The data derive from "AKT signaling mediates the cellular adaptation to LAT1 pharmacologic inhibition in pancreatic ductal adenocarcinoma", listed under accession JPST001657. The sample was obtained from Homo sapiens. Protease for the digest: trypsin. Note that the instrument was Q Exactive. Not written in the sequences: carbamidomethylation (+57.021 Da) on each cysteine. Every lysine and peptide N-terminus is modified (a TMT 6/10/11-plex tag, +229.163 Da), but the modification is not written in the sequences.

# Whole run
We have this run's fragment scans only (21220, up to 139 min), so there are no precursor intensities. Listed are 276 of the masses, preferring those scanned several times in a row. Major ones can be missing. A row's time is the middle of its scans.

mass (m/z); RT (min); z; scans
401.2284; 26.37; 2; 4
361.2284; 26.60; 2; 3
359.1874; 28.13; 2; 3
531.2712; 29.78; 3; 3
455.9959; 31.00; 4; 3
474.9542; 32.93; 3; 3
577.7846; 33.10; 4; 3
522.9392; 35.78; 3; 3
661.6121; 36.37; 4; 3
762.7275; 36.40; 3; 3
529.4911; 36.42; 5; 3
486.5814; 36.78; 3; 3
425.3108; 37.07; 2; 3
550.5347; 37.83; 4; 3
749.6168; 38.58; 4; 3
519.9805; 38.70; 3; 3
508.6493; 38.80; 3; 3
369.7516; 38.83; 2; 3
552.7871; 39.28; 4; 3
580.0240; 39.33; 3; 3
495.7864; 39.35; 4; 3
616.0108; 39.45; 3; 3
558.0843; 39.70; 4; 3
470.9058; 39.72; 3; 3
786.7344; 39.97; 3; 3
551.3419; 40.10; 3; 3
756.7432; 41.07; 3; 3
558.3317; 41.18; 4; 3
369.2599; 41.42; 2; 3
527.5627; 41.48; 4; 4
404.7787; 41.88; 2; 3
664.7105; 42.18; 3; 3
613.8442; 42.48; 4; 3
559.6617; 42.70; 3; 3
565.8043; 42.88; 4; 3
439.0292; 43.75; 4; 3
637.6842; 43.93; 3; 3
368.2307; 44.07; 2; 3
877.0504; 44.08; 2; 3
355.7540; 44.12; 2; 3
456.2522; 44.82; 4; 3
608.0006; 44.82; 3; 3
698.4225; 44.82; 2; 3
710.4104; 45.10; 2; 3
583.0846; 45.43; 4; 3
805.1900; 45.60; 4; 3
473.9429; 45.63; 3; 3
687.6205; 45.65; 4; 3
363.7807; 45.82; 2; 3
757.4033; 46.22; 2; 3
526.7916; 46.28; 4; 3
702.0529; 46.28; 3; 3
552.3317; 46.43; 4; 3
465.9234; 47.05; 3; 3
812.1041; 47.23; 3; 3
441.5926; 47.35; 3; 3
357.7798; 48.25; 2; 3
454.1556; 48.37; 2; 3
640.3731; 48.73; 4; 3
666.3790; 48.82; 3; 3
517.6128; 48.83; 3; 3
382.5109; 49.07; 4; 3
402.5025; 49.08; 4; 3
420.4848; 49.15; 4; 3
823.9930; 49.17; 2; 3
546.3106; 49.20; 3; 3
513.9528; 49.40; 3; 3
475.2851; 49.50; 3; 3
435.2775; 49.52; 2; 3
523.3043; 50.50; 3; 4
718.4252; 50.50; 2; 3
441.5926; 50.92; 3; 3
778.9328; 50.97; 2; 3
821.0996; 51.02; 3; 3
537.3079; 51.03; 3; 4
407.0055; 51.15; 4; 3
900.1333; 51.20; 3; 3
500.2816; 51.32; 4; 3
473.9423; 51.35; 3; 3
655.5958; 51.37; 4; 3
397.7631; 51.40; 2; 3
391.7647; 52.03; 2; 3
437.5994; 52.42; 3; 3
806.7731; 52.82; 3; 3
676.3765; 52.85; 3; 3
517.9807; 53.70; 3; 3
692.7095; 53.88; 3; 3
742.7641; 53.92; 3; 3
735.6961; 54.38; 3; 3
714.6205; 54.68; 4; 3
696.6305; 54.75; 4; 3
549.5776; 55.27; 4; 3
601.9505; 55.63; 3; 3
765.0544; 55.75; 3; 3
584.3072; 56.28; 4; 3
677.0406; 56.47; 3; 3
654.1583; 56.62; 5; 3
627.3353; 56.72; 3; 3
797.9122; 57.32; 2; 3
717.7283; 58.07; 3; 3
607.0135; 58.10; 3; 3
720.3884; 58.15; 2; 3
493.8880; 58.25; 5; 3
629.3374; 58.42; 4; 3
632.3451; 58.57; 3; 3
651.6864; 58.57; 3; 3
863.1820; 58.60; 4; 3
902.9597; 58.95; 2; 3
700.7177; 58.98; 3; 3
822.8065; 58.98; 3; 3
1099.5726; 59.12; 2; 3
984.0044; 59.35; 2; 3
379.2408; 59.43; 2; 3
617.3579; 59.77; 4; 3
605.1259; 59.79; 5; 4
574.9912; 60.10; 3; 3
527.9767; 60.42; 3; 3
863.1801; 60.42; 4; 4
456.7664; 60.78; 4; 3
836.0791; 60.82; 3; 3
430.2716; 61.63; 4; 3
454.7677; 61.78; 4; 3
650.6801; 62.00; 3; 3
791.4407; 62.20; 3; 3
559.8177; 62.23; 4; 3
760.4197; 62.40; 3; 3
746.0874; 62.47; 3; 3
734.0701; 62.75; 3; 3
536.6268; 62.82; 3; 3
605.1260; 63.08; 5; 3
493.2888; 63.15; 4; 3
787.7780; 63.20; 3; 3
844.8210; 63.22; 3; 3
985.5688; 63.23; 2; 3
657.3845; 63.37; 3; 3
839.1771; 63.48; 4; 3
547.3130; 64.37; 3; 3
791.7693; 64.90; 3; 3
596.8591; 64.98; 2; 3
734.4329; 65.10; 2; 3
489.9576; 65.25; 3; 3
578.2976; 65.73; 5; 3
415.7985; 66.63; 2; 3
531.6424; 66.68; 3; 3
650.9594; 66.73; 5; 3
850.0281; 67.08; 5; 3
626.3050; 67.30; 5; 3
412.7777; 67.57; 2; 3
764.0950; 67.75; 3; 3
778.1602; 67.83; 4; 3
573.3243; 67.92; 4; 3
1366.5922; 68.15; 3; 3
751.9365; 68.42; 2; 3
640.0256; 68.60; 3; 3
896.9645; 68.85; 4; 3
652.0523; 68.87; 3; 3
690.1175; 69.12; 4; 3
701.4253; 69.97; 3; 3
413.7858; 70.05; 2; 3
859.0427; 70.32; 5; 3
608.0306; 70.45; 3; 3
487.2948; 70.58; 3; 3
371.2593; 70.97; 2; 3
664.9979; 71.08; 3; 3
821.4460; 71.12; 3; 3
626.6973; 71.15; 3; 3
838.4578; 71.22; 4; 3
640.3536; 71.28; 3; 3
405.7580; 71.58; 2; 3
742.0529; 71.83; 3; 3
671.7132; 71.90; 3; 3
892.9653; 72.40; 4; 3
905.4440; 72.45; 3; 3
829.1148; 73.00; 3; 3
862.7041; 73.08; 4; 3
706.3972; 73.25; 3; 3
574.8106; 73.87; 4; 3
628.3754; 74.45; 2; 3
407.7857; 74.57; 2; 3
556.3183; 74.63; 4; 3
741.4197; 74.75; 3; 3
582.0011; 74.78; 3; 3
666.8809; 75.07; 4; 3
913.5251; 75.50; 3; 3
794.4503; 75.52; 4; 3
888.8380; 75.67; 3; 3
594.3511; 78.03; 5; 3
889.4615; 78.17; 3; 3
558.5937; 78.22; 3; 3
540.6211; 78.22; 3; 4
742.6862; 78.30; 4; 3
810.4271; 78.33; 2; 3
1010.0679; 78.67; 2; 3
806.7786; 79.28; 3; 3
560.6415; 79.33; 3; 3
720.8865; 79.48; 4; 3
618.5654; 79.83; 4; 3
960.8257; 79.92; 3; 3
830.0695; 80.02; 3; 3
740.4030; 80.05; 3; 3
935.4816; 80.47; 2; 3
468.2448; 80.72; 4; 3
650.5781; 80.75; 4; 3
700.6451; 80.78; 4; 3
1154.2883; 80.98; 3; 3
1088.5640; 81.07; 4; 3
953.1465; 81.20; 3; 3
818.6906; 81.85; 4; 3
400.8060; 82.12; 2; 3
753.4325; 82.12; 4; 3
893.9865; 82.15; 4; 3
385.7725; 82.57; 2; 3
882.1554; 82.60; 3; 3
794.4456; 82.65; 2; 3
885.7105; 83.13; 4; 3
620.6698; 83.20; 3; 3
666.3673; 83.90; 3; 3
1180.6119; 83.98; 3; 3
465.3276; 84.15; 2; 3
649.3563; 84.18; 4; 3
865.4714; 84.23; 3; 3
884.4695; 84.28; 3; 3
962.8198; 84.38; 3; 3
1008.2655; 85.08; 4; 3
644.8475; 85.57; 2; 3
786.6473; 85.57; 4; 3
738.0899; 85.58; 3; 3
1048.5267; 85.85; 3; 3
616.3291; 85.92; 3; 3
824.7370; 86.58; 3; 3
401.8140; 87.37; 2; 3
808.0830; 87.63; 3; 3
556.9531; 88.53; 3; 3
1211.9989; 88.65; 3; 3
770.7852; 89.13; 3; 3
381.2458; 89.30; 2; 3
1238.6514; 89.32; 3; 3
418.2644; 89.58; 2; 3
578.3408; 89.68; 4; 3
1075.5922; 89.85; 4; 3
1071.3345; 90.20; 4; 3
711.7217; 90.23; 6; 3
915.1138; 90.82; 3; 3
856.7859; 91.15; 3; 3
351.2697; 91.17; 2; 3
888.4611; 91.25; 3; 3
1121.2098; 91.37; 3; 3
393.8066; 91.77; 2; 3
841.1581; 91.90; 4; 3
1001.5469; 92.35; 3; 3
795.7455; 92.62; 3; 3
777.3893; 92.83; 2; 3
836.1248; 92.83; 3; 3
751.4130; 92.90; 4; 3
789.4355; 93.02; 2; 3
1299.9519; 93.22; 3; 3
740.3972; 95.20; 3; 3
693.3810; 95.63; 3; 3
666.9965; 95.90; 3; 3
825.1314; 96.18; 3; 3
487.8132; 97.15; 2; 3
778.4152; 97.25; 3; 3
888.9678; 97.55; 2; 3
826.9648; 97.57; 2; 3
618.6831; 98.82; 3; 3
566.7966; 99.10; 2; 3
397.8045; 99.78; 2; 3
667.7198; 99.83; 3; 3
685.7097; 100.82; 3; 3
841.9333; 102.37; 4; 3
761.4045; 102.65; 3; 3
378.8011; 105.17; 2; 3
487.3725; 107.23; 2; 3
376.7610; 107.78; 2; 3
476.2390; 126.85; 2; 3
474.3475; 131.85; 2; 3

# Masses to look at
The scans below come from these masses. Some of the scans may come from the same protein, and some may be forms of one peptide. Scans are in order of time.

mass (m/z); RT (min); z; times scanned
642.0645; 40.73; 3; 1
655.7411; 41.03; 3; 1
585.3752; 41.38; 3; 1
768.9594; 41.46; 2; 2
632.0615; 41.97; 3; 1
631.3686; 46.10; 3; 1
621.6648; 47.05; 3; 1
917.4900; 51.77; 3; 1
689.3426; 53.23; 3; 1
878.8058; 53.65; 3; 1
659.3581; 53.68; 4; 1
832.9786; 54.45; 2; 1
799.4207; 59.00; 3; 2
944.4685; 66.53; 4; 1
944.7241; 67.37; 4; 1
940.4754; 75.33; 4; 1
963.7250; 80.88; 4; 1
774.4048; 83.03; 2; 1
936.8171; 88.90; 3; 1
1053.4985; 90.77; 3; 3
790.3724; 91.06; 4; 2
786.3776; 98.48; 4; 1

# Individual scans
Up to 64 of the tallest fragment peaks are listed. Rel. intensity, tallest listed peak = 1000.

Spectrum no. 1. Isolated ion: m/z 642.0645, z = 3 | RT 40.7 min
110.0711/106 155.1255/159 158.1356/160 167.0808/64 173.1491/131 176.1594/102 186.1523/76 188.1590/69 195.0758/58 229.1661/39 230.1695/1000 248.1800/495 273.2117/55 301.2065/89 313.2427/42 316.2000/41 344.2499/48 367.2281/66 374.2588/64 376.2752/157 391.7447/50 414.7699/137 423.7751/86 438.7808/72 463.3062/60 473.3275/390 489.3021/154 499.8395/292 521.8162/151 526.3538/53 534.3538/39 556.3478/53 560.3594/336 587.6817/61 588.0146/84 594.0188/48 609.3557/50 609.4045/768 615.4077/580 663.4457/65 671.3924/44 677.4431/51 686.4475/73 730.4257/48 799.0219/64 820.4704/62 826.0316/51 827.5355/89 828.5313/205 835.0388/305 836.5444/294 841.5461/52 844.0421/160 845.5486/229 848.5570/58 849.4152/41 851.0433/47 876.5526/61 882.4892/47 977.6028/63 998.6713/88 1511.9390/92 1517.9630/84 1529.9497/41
Matches:
  ATKS[Phospho]PAKPK, 90%
  AT[Phospho]KSPAKPK, 5%
From: Histone H1.5 (H1-5, P16401)
Peak assignments (best match): 230.1695 whole tag, 609.4045 parent-H3PO4+++, 473.3275 y(2), 499.8395 y(5)++, 828.5313 b(4)-H3PO4, 376.2752 y(1), 414.7699 b(4)-H3PO4++, 301.2065 b(1), 998.6713 y(5), 374.2588 a(2), 273.2117 a(1), 526.3538 internal-PAK, 677.4431 b(7)-H3PO4++, 534.3538 y(6)-H3PO4++

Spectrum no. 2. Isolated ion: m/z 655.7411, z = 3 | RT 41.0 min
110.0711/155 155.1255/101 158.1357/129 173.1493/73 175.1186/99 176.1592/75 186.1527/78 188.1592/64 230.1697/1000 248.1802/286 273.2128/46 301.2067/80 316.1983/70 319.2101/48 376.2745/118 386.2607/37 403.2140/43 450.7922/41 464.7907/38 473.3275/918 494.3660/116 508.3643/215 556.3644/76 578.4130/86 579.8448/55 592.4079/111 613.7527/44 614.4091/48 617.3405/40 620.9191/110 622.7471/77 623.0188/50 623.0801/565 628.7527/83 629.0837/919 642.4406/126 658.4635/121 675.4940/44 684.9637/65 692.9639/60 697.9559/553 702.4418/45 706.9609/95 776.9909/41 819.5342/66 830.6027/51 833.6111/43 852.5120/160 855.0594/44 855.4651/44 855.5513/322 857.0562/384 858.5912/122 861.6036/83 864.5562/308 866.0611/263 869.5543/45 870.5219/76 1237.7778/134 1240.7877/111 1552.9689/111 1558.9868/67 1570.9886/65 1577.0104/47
Matches:
  AKKPAGAT[Phospho]PK, 99%
From: Histone H1.5 (H1-5, P16401)
Peak assignments: 230.1697 whole tag, 473.3275 y(2), 623.0801 parent-H3PO4+++, 697.9559 b(8)-H3PO4++, 508.3643 b(3)++, 852.5120 y(7)-H3PO4, 658.4635 b(2), 376.2745 y(1), 592.4079 b(5)++, 620.9191 b(6)++, 301.2067 b(1), 556.3644 y(3)-H3PO4, 273.2128 a(1)

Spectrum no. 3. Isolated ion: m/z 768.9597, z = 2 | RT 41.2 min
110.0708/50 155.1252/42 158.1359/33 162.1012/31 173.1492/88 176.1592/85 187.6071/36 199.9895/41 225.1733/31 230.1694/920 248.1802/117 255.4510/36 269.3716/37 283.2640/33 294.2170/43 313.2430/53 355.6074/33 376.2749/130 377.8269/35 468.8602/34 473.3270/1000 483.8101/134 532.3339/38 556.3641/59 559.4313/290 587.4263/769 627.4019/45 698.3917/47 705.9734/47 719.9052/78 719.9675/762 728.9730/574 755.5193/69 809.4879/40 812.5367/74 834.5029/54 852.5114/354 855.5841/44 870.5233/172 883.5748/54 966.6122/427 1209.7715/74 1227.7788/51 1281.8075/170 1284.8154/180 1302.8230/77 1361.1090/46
Matches:
  KPAGAT[Phospho]PK, 99%
From: Histone H1.5 (H1-5, P16401)
Peak assignments: 473.3270 y(2), 230.1694 whole tag, 587.4263 b(1), 719.9675 parent-H3PO4++, 966.6122 b(6)-H3PO4, 852.5114 y(7)-H3PO4, 559.4313 a(1), 483.8101 b(6)-H3PO4++, 376.2749 y(1), 812.5367 b(4), 755.5193 b(3), 556.3641 y(3)-H3PO4, 883.5748 b(5), 627.4019 y(4)-H3PO4, 855.5841 a(5), 532.3339 b(7)-H3PO4++

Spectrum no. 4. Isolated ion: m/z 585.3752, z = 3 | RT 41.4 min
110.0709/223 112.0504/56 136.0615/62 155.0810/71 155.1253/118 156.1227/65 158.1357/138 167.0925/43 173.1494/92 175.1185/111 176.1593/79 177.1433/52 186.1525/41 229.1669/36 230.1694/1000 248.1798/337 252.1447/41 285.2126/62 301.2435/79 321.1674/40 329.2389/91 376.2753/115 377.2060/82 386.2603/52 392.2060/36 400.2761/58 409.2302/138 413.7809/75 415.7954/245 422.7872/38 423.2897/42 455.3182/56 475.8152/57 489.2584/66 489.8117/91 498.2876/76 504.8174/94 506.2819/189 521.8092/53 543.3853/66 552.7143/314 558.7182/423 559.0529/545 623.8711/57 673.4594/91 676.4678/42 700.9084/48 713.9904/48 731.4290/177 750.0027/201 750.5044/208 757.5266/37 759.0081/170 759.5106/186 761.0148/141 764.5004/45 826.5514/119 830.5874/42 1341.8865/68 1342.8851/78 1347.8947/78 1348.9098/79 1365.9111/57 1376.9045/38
Matches:
  VAKS[Phospho]PKK, 25%
From: Histone H1.5 (H1-5, P16401) (or a close relative), if the peptide is right
Peak assignments: 230.1694 whole tag, 552.7143 parent-H3PO4+++, 415.7954 y(3)++, 826.5514 b(4)-H3PO4, 376.2753 y(1), 329.2389 b(1), 301.2435 a(1), 413.7809 b(4)-H3PO4++, 400.2761 b(2), 830.5874 y(3), 757.5266 b(3)

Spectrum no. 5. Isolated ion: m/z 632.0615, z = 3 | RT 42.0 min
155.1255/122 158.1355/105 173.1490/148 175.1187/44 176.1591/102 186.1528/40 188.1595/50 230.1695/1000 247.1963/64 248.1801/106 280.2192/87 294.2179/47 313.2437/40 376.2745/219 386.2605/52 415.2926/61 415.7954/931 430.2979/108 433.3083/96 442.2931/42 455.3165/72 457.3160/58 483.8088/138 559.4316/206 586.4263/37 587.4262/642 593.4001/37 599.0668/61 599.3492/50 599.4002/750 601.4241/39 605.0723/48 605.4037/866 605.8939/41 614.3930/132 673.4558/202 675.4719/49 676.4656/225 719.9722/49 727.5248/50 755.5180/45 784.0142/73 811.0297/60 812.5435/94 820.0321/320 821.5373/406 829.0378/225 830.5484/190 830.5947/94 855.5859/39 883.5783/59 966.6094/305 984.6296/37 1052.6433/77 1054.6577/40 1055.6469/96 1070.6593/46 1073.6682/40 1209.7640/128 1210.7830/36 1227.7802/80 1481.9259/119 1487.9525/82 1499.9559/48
Relative to scan 3, the neutral mass is about 357.26 Da heavier. The peaks in common include scan 3's b(1), b(3), b(4), b(5) and y(1). Moved by the same mass: scan 3's y(2) to 830.5947 (y(3) here).
Matches:
  KPAGAT[Phospho]PKK, 99%
From: Histone H1.5 (H1-5, P16401)
Peak assignments: 230.1695 whole tag, 415.7954 y(3)++, 599.4002 parent-H3PO4+++, 587.4262 b(1), 966.6094 b(6)-H3PO4, 376.2745 y(1), 559.4316 a(1), 483.8088 b(6)-H3PO4++, 1209.7640 y(8)-H3PO4, 812.5435 b(4), 830.5947 y(3), 883.5783 b(5), 457.3160 y(4)-H3PO4++, 727.5248 a(3), 294.2179 b(1)++, 755.5180 b(3), 442.2931 b(5)++, 855.5859 a(5)

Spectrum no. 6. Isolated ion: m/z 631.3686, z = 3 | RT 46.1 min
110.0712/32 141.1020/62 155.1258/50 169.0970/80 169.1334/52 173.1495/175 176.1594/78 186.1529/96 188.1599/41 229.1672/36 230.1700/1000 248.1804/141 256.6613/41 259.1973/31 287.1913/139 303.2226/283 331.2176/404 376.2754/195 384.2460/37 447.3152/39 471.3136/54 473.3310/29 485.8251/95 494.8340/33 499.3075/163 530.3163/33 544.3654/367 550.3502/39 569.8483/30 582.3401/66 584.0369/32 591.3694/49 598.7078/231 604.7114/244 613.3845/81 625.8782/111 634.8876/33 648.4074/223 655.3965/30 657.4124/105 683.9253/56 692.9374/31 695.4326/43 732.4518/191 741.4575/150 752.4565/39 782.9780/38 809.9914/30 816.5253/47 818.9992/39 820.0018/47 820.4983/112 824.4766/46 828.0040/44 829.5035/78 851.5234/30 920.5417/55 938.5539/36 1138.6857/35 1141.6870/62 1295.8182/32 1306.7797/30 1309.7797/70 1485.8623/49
Matches:
  TPAPVEKS[Phospho]PAK, 99%
From: Histone H1.5 (H1-5, P16401)
Peak assignments: 230.1700 whole tag, 331.2176 b(1), 544.3654 y(3), 303.2226 a(1), 598.7078 parent-H3PO4+++, 648.4074 y(8)-H3PO4++, 376.2754 y(1), 732.4518 y(10)-H3PO4++, 499.3075 b(3), 625.8782 b(8)-H3PO4++, 485.8251 y(5)-H3PO4++, 613.3845 y(4)-H3PO4, 169.0970 internal-PA, 141.1020 internal-PA-CO, 683.9253 y(9)-H3PO4++, 471.3136 a(3), 591.3694 b(7)++, 824.4766 b(6), 695.4326 b(5), 447.3152 y(2), 550.3502 y(6)-H3PO4++, 1295.8182 y(8)-H3PO4, 851.5234 internal-PAPVEK

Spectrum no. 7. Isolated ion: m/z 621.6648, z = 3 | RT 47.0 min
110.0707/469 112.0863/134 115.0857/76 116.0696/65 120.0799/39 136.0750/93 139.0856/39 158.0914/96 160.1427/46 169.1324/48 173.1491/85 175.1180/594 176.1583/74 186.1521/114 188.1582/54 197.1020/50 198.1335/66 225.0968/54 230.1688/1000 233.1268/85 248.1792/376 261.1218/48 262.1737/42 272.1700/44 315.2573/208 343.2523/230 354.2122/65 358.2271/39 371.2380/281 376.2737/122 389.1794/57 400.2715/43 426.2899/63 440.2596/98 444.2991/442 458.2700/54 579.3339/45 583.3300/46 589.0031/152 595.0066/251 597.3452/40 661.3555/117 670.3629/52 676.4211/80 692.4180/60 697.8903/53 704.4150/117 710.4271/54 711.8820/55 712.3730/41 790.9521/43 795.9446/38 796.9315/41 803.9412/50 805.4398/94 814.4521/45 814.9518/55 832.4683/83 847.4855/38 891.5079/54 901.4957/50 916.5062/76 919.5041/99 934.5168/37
Matches: none found

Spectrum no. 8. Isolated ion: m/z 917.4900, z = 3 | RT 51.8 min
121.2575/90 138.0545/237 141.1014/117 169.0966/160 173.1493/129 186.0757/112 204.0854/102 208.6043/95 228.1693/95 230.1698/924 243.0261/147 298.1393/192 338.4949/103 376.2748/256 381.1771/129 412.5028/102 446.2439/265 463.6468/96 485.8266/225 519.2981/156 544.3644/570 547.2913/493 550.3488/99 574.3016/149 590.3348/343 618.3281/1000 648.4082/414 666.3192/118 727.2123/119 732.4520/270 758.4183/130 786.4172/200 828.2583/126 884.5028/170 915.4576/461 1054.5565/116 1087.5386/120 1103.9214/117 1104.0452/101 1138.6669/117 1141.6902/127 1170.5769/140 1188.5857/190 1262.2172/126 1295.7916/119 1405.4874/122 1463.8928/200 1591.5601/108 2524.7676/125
Matches:
  SETAPAETATPAPVEKS[Phospho]PAK at M+1, 99%
From: Histone H1.5 (H1-5, P16401)
Peak assignments: 618.3281 b(4), 230.1698 whole tag, 544.3644 y(3), 547.2913 b(3), 915.4576 b(7), 648.4082 y(8)-H3PO4++, 590.3348 y(6)-H2O++, 732.4520 y(10)-H3PO4++, 446.2439 b(2), 376.2748 y(1), 485.8266 y(5)-H3PO4++, 786.4172 b(6), 1463.8928 y(10)-H3PO4, 298.1393 internal-PAE, 1188.5857 b(10), 884.5028 parent-H3PO4+++, 169.0966 internal-AP, 519.2981 a(3), 1170.5769 b(10)-H2O, 758.4183 a(6), 1087.5386 b(9), 141.1014 internal-AP-CO, 1054.5565 b(17)-H3PO4++, 550.3488 y(6)-H3PO4++

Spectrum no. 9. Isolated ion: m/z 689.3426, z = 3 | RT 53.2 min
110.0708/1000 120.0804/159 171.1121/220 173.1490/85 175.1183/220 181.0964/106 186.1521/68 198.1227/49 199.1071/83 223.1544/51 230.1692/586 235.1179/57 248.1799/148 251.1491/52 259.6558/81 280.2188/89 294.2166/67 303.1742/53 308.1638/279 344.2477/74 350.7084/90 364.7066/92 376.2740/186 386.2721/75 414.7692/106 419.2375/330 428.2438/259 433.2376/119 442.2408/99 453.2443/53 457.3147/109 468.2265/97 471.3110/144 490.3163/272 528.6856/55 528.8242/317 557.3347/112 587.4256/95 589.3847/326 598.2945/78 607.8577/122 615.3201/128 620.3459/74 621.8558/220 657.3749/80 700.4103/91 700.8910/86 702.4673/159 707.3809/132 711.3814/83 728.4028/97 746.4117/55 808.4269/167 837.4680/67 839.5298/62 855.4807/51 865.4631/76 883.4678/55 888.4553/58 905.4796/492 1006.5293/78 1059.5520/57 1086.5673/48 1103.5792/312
Matches:
  RCS[Phospho]LHPTPTSGLFQR, 99%
From: PH domain leucine-rich repeat-containing protein phosphatase 2 (PHLPP2, Q6ZVD8)
Peak assignments: 110.0708 H immonium, 230.1692 whole tag, 905.4796 y(8), 1103.5792 y(10), 308.1638 b(3)-H3PO4++, 175.1183 y(1), 808.4269 y(7), 120.0804 F immonium, 707.3809 y(6), 615.3201 b(3)-H3PO4, 433.2376 b(5)-H3PO4++, 728.4028 b(4)-H3PO4, 364.7066 b(4)-H3PO4++, 1006.5293 y(9), 865.4631 b(5)-H3PO4, 386.2721 b(1), 620.3459 y(5), 888.4553 y(8)-NH3, 303.1742 y(2), 453.2443 y(8)++

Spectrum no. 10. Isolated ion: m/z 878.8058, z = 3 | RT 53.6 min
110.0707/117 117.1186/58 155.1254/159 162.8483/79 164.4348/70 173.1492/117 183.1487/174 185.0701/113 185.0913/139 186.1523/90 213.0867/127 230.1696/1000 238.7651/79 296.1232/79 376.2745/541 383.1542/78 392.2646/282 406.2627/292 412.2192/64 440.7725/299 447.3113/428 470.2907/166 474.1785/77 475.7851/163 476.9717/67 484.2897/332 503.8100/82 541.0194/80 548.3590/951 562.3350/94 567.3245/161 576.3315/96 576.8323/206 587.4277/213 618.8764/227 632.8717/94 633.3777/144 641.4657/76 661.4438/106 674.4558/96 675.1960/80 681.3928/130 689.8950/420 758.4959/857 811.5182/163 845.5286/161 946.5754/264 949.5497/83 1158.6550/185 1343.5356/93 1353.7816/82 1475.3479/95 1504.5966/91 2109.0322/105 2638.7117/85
Matches:
  KSHS[Phospho]SPSLNPDTSPITAK, 80%
  KSHSS[Phospho]PSLNPDTSPITAK, 15%
From: PH and SEC7 domain-containing protein 3 (PSD3, Q9NYI0)
Peak assignments (best match): 230.1696 whole tag, 548.3590 y(3), 758.4959 y(5), 376.2745 y(1), 447.3113 y(2), 689.8950 b(9)-H3PO4++, 484.2897 b(5)-H3PO4++, 440.7725 b(4)-H3PO4++, 406.2627 b(3)++, 946.5754 y(7), 587.4277 b(1), 1158.6550 y(9), 811.5182 b(3), 845.5286 y(6), 633.3777 b(8)-H3PO4++ isotope, 185.0913 internal-SP, 213.0867 internal-PD, 110.0707 H immonium, 661.4438 y(4), 576.3315 b(7)-H3PO4++, 674.4558 b(2), 632.8717 b(8)-H3PO4++, 412.2192 internal-PSLN

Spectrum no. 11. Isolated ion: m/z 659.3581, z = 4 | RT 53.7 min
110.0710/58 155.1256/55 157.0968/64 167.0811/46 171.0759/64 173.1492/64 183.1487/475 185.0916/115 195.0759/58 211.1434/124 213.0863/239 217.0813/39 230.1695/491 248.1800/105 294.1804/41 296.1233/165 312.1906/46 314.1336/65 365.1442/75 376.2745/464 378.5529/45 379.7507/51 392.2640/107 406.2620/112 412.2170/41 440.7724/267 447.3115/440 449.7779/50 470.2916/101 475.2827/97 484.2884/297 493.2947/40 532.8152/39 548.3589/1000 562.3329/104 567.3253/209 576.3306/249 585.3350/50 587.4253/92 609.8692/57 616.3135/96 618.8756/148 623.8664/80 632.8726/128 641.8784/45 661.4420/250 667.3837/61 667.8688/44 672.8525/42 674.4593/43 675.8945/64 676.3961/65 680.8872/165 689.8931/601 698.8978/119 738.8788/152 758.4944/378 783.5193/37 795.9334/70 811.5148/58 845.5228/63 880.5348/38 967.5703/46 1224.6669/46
Matches:
  KSHSS[Phospho]PSLNPDTSPITAK, 50%
  KSHS[Phospho]SPSLNPDTSPITAK, 45%
From: PH and SEC7 domain-containing protein 3 (PSD3, Q9NYI0)
Peak assignments (best match): 548.3589 y(3), 689.8931 b(9)-H3PO4++, 230.1695 whole tag, 183.1487 internal-PI-CO, 376.2745 y(1), 447.3115 y(2), 758.4944 y(5), 484.2884 b(5)-H3PO4++, 440.7724 b(4)-H2O++, 661.4420 y(4), 576.3306 b(7)-H3PO4++, 213.0863 internal-PD, 296.1233 internal-PDT-H2O, 738.8788 b(9)++, 632.8726 b(8)-H3PO4++, 211.1434 internal-PI, 185.0916 internal-PS, 406.2620 b(3)++, 616.3135 b(7)-H2O++, 587.4253 b(1), 795.9334 b(11)-H3PO4++, 314.1336 internal-PDT, 157.0968 internal-PS-CO, 845.5228 y(6), 110.0710 H immonium, 811.5148 b(3), 379.7507 y(5)++, 449.7779 b(4)++, 312.1906 internal-PIT, 167.0811 internal-PS-H2O, 967.5703 b(5)-H3PO4, 674.4593 b(2), 672.8525 b(8)-H2O++, 294.1804 internal-PIT-H2O, 412.2170 internal-PSLN, 532.8152 b(6)-H3PO4++, 217.0813 internal-DT, 880.5348 b(4)-H2O, 783.5193 a(3)

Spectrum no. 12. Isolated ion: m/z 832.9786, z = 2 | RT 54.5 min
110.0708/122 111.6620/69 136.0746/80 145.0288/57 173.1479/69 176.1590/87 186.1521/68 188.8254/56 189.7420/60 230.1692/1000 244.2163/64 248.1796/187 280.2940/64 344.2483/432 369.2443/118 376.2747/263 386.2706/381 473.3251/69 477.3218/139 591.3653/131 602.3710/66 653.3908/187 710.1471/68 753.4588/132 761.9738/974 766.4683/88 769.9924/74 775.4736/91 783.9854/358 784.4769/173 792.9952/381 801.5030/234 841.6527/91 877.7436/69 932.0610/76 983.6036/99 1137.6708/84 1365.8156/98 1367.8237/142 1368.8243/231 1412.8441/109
Matches:
  RPTS[Phospho]LPLNTK, 90%
  RPT[Phospho]SLPLNTK, 10%
From: Bone morphogenetic protein receptor type-2 (BMPR2, Q13873)
Peak assignments (best match): 230.1692 whole tag, 386.2706 b(1), 783.9854 parent-H3PO4++, 376.2747 y(1), 801.5030 y(5), 653.3908 b(4)-H3PO4, 784.4769 y(5)-NH3, 477.3218 y(2), 591.3653 y(3), 983.6036 y(7)-H3PO4, 766.4683 b(5)-H3PO4

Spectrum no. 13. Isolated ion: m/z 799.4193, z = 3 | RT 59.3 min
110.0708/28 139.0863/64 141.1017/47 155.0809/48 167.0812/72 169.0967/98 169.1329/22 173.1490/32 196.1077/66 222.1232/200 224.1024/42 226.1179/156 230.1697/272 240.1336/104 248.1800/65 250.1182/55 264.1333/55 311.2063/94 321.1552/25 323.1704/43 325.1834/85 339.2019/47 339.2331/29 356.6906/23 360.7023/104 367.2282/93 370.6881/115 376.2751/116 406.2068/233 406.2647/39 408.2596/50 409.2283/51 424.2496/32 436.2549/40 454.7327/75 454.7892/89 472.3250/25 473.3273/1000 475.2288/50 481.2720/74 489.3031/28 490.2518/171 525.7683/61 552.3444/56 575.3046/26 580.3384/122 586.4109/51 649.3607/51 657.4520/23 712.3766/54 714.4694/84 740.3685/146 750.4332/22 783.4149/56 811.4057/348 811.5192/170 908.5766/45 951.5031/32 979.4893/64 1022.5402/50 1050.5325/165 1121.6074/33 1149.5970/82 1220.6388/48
Matches:
  HGGVCAPAAVATS[Phospho]PPGAIPK, 85%
  HGGVCAPAAVAT[Phospho]SPPGAIPK, 5%
From: Transforming acidic coiled-coil-containing protein 3 (TACC3, Q9Y6A5)
Peak assignments (best match): 473.3273 y(2), 811.4057 b(6), 230.1697 whole tag, 406.2068 b(6)++, 490.2518 b(8)++, 811.5192 y(6), 1050.5325 b(9), 226.1179 internal-PGA, 740.3685 b(5), 580.3384 b(4), 376.2751 y(1), 370.6881 b(5)++, 240.1336 internal-APA, 169.0967 internal-AP, 367.2282 b(1), 454.7892 y(7)++, 714.4694 y(5), 1149.5970 b(10), 454.7327 b(7)++, 481.2720 b(3), 979.4893 b(8), 525.7683 b(9)++, 783.4149 a(6), 552.3444 a(4), 712.3766 a(5), 586.4109 y(3), 1022.5402 a(9), 155.0809 internal-PG, 1220.6388 b(11), 141.1017 internal-AP-CO, 339.2019 internal-PAAV, 908.5766 y(7), 323.1704 internal-PPGA, 436.2549 internal-PPGAI, 406.2647 y(6)++, 1121.6074 a(10), 424.2496 b(2), 951.5031 a(8), 339.2331 a(1), 110.0708 H immonium, 489.3031 y(8)-H3PO4++, 575.3046 b(10)++, 657.4520 y(4)

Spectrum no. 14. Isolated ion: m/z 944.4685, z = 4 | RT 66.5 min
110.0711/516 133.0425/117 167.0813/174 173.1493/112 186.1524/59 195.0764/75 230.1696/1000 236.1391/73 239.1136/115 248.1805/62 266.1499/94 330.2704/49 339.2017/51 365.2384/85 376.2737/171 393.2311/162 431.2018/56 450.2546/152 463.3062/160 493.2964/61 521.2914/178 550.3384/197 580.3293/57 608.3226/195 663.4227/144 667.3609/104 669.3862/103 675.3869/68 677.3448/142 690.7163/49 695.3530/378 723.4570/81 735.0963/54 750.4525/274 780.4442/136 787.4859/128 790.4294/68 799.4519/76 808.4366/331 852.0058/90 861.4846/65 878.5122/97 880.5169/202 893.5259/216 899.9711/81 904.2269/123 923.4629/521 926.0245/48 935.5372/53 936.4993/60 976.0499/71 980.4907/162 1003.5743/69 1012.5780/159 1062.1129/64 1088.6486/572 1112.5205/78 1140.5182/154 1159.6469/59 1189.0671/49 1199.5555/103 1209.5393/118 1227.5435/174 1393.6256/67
Matches:
  YGASSLN[Deamidated]GCS[Phospho]PSPVHTM[Oxidation]EQKPLQSLSSK, 90%
From: Ankyrin repeat domain-containing protein 50 (ANKRD50, Q9ULJ7)
Peak assignments: 230.1696 whole tag, 1088.6486 y(8), 923.4629 b(7), 110.0711 H immonium, 695.3530 b(5), 808.4366 b(6), 750.4525 y(5), 550.3384 y(3), 608.3226 b(4), 521.2914 b(3), 376.2737 y(1), 393.2311 b(1), 980.4907 b(8), 463.3062 y(2), 1140.5182 b(9), 450.2546 b(2), 663.4227 y(4), 677.3448 b(5)-H2O, 780.4442 a(6), 787.4859 y(10)++, 1209.5393 b(10)-H3PO4, 133.0425 C(cam) immonium, 239.1136 internal-HT, 667.3609 a(5), 878.5122 y(6), 852.0058 y(11)++, 365.2384 a(1), 723.4570 y(9)++, 1112.5205 a(9), 976.0499 y(13)++, 790.4294 b(6)-H2O, 1393.6256 b(12)-H3PO4, 861.4846 y(6)-NH3, 493.2964 a(3), 580.3293 a(4), 339.2017 internal-PLQ

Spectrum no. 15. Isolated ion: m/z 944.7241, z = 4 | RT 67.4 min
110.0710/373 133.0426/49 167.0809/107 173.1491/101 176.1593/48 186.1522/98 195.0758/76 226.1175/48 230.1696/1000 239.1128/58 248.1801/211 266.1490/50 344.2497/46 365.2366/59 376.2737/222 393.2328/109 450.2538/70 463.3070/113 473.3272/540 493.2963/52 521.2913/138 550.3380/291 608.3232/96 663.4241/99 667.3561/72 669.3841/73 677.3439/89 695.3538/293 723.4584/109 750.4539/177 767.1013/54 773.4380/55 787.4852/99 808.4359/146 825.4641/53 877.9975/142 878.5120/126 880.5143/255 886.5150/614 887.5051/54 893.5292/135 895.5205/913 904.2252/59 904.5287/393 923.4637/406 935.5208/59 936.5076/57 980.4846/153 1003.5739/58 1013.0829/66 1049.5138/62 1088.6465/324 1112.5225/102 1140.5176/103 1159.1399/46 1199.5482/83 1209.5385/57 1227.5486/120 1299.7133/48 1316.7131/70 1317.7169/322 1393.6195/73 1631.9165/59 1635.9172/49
Matches:
  YGASSLN[Deamidated]GCS[Phospho]PSPVHTM[Oxidation]EQKPLQSLSSK at M+1, 90%
From: Ankyrin repeat domain-containing protein 50 (ANKRD50, Q9ULJ7)
Peak assignments: 230.1696 whole tag, 923.4637 b(7), 110.0710 H immonium, 1088.6465 y(8), 695.3538 b(5), 550.3380 y(3), 376.2737 y(1), 750.4539 y(5), 980.4846 b(8), 808.4359 b(6), 521.2913 b(3), 878.5120 y(6), 463.3070 y(2), 393.2328 b(1), 723.4584 y(9)++, 1140.5176 b(9), 1112.5225 a(9), 787.4852 y(10)++, 663.4241 y(4), 608.3232 b(4), 677.3439 b(5)-H2O, 1393.6195 b(12)-H3PO4, 667.3561 a(5), 450.2538 b(2), 365.2366 a(1), 1209.5385 b(10)-H3PO4, 493.2963 a(3), 133.0426 C(cam) immonium

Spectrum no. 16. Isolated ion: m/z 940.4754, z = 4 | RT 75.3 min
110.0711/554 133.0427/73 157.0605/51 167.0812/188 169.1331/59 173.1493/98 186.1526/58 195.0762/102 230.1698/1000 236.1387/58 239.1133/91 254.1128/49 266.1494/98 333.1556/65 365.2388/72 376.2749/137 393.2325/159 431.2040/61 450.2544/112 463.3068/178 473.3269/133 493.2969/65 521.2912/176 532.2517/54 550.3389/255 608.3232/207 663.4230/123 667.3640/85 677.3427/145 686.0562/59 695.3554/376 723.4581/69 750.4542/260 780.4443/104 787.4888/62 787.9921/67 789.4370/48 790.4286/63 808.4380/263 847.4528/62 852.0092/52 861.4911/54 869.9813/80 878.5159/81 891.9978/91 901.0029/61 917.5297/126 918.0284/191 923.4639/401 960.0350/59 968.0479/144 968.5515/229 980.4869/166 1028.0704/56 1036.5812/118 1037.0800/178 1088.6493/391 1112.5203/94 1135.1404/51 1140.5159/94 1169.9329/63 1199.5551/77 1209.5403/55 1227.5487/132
Relative to scan 14, the neutral mass is about 15.97 Da lighter. Shared peaks include scan 14's y(3), y(4), y(5), y(6), y(8), y(9)++, y(10)++ and y(11)++. Shifted by that mass, divided by the ion's charge: scan 14's y(13)++ to 968.0479.
Matches:
  YGASSLN[Deamidated]GCS[Phospho]PSPVHTMEQKPLQSLSSK, 90%
From: Ankyrin repeat domain-containing protein 50 (ANKRD50, Q9ULJ7)
Peak assignments: 230.1698 whole tag, 110.0711 H immonium, 923.4639 b(7), 1088.6493 y(8), 695.3554 b(5), 808.4380 b(6), 750.4542 y(5), 550.3389 y(3), 968.5515 y(13)++ isotope, 608.3232 b(4), 918.0284 y(12)++ isotope, 1037.0800 y(14)++ isotope, 463.3068 y(2), 521.2912 b(3), 980.4869 b(8), 393.2325 b(1), 677.3427 b(5)-H2O, 968.0479 y(13)++, 376.2749 y(1), 917.5297 y(12)++, 663.4230 y(4), 1036.5812 y(14)++, 450.2544 b(2), 780.4443 a(6), 1112.5203 a(9), 1140.5159 b(9), 239.1133 internal-HT, 667.3640 a(5), 878.5159 y(6), 133.0427 C(cam) immonium, 365.2388 a(1), 723.4581 y(9)++, 787.9921 y(10)++ isotope, 493.2969 a(3), 790.4286 b(6)-H2O, 787.4888 y(10)++, 1028.0704 y(14)-NH3++, 1209.5403 b(10)-H3PO4, 861.4911 y(6)-NH3, 852.0092 y(11)++

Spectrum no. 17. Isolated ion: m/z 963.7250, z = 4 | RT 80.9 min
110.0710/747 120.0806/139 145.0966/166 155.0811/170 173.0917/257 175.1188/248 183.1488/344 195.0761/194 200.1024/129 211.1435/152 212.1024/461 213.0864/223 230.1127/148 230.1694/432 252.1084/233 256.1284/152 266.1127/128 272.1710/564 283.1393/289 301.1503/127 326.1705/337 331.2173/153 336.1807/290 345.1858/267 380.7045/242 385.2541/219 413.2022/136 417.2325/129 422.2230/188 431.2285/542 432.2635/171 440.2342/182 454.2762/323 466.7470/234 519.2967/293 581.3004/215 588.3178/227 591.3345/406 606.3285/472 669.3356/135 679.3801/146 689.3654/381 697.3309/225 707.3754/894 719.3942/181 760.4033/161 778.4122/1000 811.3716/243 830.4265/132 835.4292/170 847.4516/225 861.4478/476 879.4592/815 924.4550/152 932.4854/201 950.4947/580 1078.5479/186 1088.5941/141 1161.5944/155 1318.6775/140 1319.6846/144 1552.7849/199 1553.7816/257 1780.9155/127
Matches:
  TTSSTATAQTVPIDSFHNLSFTEQIQQHS[Phospho]LPR, 99%
From: Ankyrin repeat domain-containing protein 50 (ANKRD50, Q9ULJ7)
Peak assignments: 778.4122 b(6), 707.3754 b(5), 879.4592 b(7), 110.0710 H immonium, 950.4947 b(8), 272.1710 y(2), 861.4478 b(7)-H2O, 606.3285 b(4), 212.1024 internal-QT-H2O, 230.1694 whole tag, 591.3345 y(5)-H3PO4, 689.3654 b(5)-H2O, 183.1488 internal-PI-CO, 326.1705 internal-PID, 454.2762 y(4)-H3PO4, 519.2967 b(3), 283.1393 internal-TAQ-H2O, 173.0917 internal-TA, 1553.7816 y(13)-H3PO4 isotope, 175.1188 y(1), 252.1084 internal-HN, 588.3178 b(4)-H2O, 697.3309 internal-PIDSFH, 847.4516 y(7)-H3PO4, 385.2541 y(3), 932.4854 b(8)-H2O, 1552.7849 y(13)-H3PO4, 1078.5479 b(9), 719.3942 y(6)-H3PO4, 432.2635 b(2), 155.0811 internal-TA-H2O, 145.0966 internal-TA-CO, 760.4033 b(6)-H2O, 1161.5944 b(10)-H2O, 331.2173 b(1), 211.1435 internal-PI, 230.1127 internal-QT, 679.3801 a(5), 1319.6846 y(11)-H3PO4 isotope, 1088.5941 y(9)-H3PO4, 1318.6775 y(11)-H3PO4, 120.0806 F immonium, 413.2022 internal-PIDS, 200.1024 internal-AQ, 301.1503 internal-TAQ

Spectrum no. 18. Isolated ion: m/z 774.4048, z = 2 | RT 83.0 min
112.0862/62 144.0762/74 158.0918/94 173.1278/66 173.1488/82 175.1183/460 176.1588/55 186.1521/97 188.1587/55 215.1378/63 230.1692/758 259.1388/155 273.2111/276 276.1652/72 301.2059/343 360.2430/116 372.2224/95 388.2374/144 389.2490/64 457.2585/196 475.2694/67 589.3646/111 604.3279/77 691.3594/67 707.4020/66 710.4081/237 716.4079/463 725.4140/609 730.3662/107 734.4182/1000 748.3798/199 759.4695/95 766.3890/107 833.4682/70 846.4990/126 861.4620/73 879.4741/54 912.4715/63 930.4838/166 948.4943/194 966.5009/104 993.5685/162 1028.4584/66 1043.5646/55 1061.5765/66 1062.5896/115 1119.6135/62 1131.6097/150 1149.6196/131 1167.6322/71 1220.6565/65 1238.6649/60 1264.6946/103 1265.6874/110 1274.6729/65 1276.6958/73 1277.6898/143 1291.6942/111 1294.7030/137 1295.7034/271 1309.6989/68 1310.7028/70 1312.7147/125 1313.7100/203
Matches:
  ASS[Phospho]FSGISILTR, 98%
From: R3H domain-containing protein 2 (R3HDM2, Q9Y2K5)
Peak assignments: 230.1692 whole tag, 725.4140 parent-H3PO4++, 175.1183 y(1), 301.2059 b(1), 273.2111 a(1), 748.3798 b(6)-H3PO4, 457.2585 b(3)-H3PO4, 948.4943 b(8)-H3PO4, 993.5685 y(9), 259.1388 y(2)-NH3, 388.2374 b(2), 1149.6196 y(11)-H3PO4, 846.4990 y(8), 360.2430 a(2), 1062.5896 y(10)-H3PO4, 589.3646 y(5), 372.2224 y(3)-NH3, 759.4695 y(7), 158.0918 y(1)-NH3, 604.3279 b(4)-H3PO4, 861.4620 b(7)-H3PO4, 276.1652 y(2), 691.3594 b(5)-H3PO4, 1028.4584 b(8)-H2O, 1061.5765 b(9)-H3PO4, 389.2490 y(3), 215.1378 internal-LT, 112.0862 R-NH3 immonium

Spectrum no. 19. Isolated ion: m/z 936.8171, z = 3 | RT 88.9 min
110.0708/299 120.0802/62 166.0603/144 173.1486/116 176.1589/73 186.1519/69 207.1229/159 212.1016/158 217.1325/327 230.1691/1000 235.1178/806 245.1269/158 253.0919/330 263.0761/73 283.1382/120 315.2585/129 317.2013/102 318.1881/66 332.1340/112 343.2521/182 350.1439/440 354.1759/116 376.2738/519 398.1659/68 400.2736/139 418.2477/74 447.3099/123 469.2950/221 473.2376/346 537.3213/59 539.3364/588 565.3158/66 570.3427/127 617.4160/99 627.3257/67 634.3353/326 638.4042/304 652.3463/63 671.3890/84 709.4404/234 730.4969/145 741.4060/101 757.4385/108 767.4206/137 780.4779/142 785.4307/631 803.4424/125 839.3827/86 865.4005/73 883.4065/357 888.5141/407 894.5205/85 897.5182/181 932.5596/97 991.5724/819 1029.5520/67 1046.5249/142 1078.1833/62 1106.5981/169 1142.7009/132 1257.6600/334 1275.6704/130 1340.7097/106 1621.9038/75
Matches:
  IGS[Phospho]TTNPFLDIPHDPNAAVYK, 80%
  IGST[Phospho]TNPFLDIPHDPNAAVYK, 15%
From: PH and SEC7 domain-containing protein 3 (PSD3, Q9NYI0)
Peak assignments (best match): 230.1691 whole tag, 991.5724 y(7), 235.1178 internal-PH, 785.4307 b(6)-H3PO4, 539.3364 y(2), 376.2738 y(1), 350.1439 internal-PHD, 883.4065 b(6), 473.2376 internal-PFLD, 1257.6600 b(10)-H3PO4, 253.0919 internal-HD, 217.1325 internal-PF-CO, 638.4042 y(3), 110.0708 H immonium, 709.4404 y(4), 469.2950 b(3)-H3PO4, 343.2521 b(1), 1106.5981 y(8), 207.1229 internal-PH-CO, 212.1016 internal-NP, 245.1269 internal-PF, 780.4779 y(5), 400.2736 b(2), 315.2585 a(1), 570.3427 b(4)-H3PO4, 283.1382 internal-PNA, 354.1759 internal-PNAA, 1340.7097 y(10), 894.5205 y(6), 671.3890 b(5)-H3PO4, 865.4005 b(6)-H2O, 398.1659 internal-DPNA, 1029.5520 b(8)-H3PO4, 120.0802 F immonium

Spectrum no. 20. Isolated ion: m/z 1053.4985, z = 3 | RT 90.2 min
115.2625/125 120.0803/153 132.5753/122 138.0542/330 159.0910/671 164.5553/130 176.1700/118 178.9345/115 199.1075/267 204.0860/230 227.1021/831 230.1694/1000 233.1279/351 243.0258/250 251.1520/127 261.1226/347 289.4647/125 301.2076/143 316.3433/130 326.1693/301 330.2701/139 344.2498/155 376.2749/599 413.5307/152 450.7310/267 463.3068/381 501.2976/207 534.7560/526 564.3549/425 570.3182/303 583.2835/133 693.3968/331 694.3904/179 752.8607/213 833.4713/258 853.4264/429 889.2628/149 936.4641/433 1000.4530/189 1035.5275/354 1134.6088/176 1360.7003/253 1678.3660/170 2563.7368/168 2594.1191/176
Matches:
  RDSFIGT[Phospho]PYWMAPEVVM[Oxidation]CETSK, 55%
  RDSFIGTPY[Phospho]WMAPEVVM[Oxidation]CETSK, 35%
From: STE20-like serine/threonine-protein kinase (SLK, Q9H2G2)
Peak assignments (best match): 230.1694 whole tag, 159.0910 W immonium, 376.2749 y(1), 534.7560 b(7)-H2O++, 936.4641 y(6)-CH4SO, 853.4264 y(5), 564.3549 y(3), 463.3068 y(2), 1035.5275 y(7)-CH4SO, 693.3968 y(4), 570.3182 b(3)-H2O, 326.1693 internal-PEV, 1360.7003 y(10)-CH4SO, 501.2976 b(2), 1000.4530 y(6), 120.0803 F immonium, 583.2835 b(8)-H2O++, 251.1520 b(2)++

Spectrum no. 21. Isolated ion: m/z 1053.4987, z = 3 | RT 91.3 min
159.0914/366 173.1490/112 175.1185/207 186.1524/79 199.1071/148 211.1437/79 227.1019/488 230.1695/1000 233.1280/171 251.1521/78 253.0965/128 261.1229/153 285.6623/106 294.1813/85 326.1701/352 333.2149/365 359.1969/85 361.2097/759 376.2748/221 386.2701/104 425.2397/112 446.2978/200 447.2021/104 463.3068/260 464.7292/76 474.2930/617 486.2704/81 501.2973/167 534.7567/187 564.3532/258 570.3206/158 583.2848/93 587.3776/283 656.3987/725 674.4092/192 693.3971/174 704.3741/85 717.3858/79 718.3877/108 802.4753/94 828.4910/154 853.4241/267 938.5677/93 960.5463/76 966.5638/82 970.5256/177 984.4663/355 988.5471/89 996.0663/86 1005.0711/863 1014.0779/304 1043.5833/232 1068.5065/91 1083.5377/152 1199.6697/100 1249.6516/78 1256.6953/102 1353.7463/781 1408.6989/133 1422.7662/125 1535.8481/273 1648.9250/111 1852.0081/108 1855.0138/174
Matches:
  RDS[Phospho]FIGTPYWM[Oxidation]APEVVMCETSK, 98%
From: STE20-like serine/threonine-protein kinase (SLK, Q9H2G2)
Peak assignments: 230.1695 whole tag, 159.0914 W immonium, 984.4663 y(6), 326.1701 internal-PEV, 853.4241 y(5), 463.3068 y(2), 564.3532 y(3), 376.2748 y(1), 534.7567 b(7)-H2O++, 693.3971 y(4), 501.2973 b(2), 570.3206 b(3)-H3PO4, 1083.5377 y(7), 1408.6989 y(10), 425.2397 internal-PEVV, 285.6623 b(3)-H3PO4++, 447.2021 internal-PYW, 386.2701 b(1), 583.2848 b(8)-H2O++, 1068.5065 b(7)-H2O, 988.5471 b(7)-H3PO4, 359.1969 b(4)-H3PO4++, 717.3858 b(4)-H3PO4, 251.1521 b(2)++, 464.7292 b(5)++

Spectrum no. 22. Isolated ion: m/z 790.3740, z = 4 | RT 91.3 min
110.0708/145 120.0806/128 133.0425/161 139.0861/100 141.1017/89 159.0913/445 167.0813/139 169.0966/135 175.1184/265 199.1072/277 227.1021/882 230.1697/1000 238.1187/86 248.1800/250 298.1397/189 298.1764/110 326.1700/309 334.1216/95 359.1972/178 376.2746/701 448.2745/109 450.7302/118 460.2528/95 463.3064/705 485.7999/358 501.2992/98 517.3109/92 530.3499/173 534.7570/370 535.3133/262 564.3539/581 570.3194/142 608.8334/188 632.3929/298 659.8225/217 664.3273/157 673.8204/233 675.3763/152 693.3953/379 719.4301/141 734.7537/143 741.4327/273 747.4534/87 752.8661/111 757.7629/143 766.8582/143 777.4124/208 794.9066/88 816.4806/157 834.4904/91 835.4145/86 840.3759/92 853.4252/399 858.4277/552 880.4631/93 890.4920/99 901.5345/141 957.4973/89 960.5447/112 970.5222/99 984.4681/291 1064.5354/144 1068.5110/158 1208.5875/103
Same neutral mass as scan 21, at another charge and at about the same time. Shared peaks include scan 21's b(2), y(1), y(2), y(3), y(4), y(5) and y(6).
Matches:
  RDS[Phospho]FIGTPYWM[Oxidation]APEVVMCETSK, 55%
  RDSFIGT[Phospho]PYWM[Oxidation]APEVVMCETSK, 35%
  RDSFIGTPY[Phospho]WM[Oxidation]APEVVMCETSK, 5%
From: STE20-like serine/threonine-protein kinase (SLK, Q9H2G2)
Peak assignments (best match): 230.1697 whole tag, 463.3064 y(2), 376.2746 y(1), 564.3539 y(3), 159.0913 W immonium, 853.4252 y(5), 693.3953 y(4), 534.7570 b(7)-H2O++, 326.1700 internal-PEV, 984.4681 y(6), 673.8204 b(9)++, 298.1397 internal-APE, 359.1972 b(4)-H3PO4++, 133.0425 C(cam) immonium, 1068.5110 b(7)-H2O, 766.8582 b(10)++, 570.3194 b(3)-H3PO4, 120.0806 F immonium, 501.2992 b(2), 840.3759 b(11)++, 835.4145 y(5)-H2O

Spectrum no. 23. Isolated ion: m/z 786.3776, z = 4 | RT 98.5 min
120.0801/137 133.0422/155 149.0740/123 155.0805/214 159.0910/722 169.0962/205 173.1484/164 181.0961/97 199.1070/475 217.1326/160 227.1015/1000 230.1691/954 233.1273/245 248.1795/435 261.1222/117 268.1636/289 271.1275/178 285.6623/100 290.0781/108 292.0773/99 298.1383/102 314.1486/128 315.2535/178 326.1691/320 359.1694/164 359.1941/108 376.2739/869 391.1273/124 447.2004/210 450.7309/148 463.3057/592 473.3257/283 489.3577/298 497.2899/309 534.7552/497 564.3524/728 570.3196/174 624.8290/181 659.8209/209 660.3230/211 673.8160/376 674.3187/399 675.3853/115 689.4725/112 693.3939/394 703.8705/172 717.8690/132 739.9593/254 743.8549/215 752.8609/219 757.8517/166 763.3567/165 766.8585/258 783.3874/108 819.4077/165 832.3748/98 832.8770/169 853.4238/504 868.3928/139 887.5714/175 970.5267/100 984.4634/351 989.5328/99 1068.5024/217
Against scan 21, this peptide measures about 15.99 Da lighter. The peaks in common include that scan's y(1), y(2), y(3), y(4), y(5) and y(6).
Matches:
  RDS[Phospho]FIGTPYWMAPEVVMCETSK, 90%
  RDSFIGT[Phospho]PYWMAPEVVMCETSK, 5%
From: STE20-like serine/threonine-protein kinase (SLK, Q9H2G2)
Peak assignments (best match): 227.1015 internal-PE, 230.1691 whole tag, 376.2739 y(1), 564.3524 y(3), 159.0910 W immonium, 463.3057 y(2), 853.4238 y(5), 534.7552 b(7)-H2O++, 199.1070 internal-TP, 674.3187 b(9)++ isotope, 693.3939 y(4), 673.8160 b(9)++, 984.4634 y(6), 326.1691 internal-PEV, 766.8585 b(10)++, 233.1273 internal-PY-CO, 1068.5024 b(7)-H2O, 447.2004 internal-PYW, 169.0962 internal-AP, 624.8290 b(9)-H3PO4++, 570.3196 b(3)-H3PO4, 832.8770 b(11)++ isotope, 757.8517 b(10)-H2O++, 133.0422 C(cam) immonium, 120.0801 F immonium, 717.8690 b(10)-H3PO4++, 391.1273 internal-CET, 261.1222 internal-PY, 675.3853 y(4)-H2O, 290.0781 internal-CE, 359.1941 b(4)-H3PO4++, 783.3874 b(11)-H3PO4++, 298.1383 internal-APE, 285.6623 b(3)-H3PO4++, 292.0773 internal-MC, 832.3748 b(11)++, 181.0961 internal-TP-H2O

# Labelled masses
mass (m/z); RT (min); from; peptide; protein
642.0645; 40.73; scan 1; ATKS[Phospho]PAKPK (site uncertain); H1-5
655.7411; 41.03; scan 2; AKKPAGAT[Phospho]PK; H1-5
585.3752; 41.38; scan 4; VAKS[Phospho]PKK (only a guess); H1-5 (or a close relative), if the peptide is right
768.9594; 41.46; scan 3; KPAGAT[Phospho]PK; H1-5
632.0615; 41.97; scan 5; KPAGAT[Phospho]PKK; H1-5
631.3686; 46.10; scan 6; TPAPVEKS[Phospho]PAK; H1-5
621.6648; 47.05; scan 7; unknown; -
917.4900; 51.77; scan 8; SETAPAETATPAPVEKS[Phospho]PAK at M+1; H1-5
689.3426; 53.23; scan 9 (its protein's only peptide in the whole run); RCS[Phospho]LHPTPTSGLFQR; PHLPP2 (rests on one peptide)
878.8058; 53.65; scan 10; KSHS[Phospho]SPSLNPDTSPITAK (site uncertain); PSD3
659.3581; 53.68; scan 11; KSHSS[Phospho]PSLNPDTSPITAK (site uncertain); PSD3
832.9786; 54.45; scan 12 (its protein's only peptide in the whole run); RPTS[Phospho]LPLNTK (site uncertain); BMPR2 (rests on one peptide)
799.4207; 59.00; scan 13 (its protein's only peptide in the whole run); HGGVCAPAAVATS[Phospho]PPGAIPK (site uncertain); TACC3 (rests on one peptide)
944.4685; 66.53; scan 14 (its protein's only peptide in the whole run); YGASSLN[Deamidated]GCS[Phospho]PSPVHTM[Oxidation]EQKPLQSLSSK; ANKRD50 (rests on one peptide)
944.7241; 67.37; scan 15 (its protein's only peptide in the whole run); YGASSLN[Deamidated]GCS[Phospho]PSPVHTM[Oxidation]EQKPLQSLSSK at M+1; ANKRD50 (rests on one peptide)
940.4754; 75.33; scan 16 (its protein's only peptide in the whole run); YGASSLN[Deamidated]GCS[Phospho]PSPVHTMEQKPLQSLSSK; ANKRD50 (rests on one peptide)
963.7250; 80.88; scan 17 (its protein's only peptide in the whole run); TTSSTATAQTVPIDSFHNLSFTEQIQQHS[Phospho]LPR; ANKRD50 (rests on one peptide)
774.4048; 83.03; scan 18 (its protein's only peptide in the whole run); ASS[Phospho]FSGISILTR; R3HDM2 (rests on one peptide)
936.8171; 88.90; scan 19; IGS[Phospho]TTNPFLDIPHDPNAAVYK (site uncertain); PSD3
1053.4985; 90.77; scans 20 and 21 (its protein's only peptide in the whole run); RDS[Phospho]FIGTPYWM[Oxidation]APEVVMCETSK; SLK (rests on one peptide)
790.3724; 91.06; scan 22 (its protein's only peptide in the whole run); RDS[Phospho]FIGTPYWM[Oxidation]APEVVMCETSK (site uncertain); SLK (rests on one peptide)
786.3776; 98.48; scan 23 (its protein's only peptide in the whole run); RDS[Phospho]FIGTPYWMAPEVVMCETSK (site uncertain); SLK (rests on one peptide)

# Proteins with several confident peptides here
- Scans 1, 2, 3, 5, 6 and 8: 6 peptides of Histone H1.5 (H1-5, P16401). These scans cover residues 2-21, 131-141 and 186-194 of its 226 residues. Scan 4 may belong here too.
- Scans 10, 11 and 19: 2 peptides of PH and SEC7 domain-containing protein 3 (PSD3, Q9NYI0). These scans cover residues 768-788 and 1008-1025 of its 1048 residues.
- Scans 14, 15, 16 and 17: 2 peptides of Ankyrin repeat domain-containing protein 50 (ANKRD50, Q9ULJ7). These scans cover residues 1100-1127 and 1194-1225 of its 1429 residues.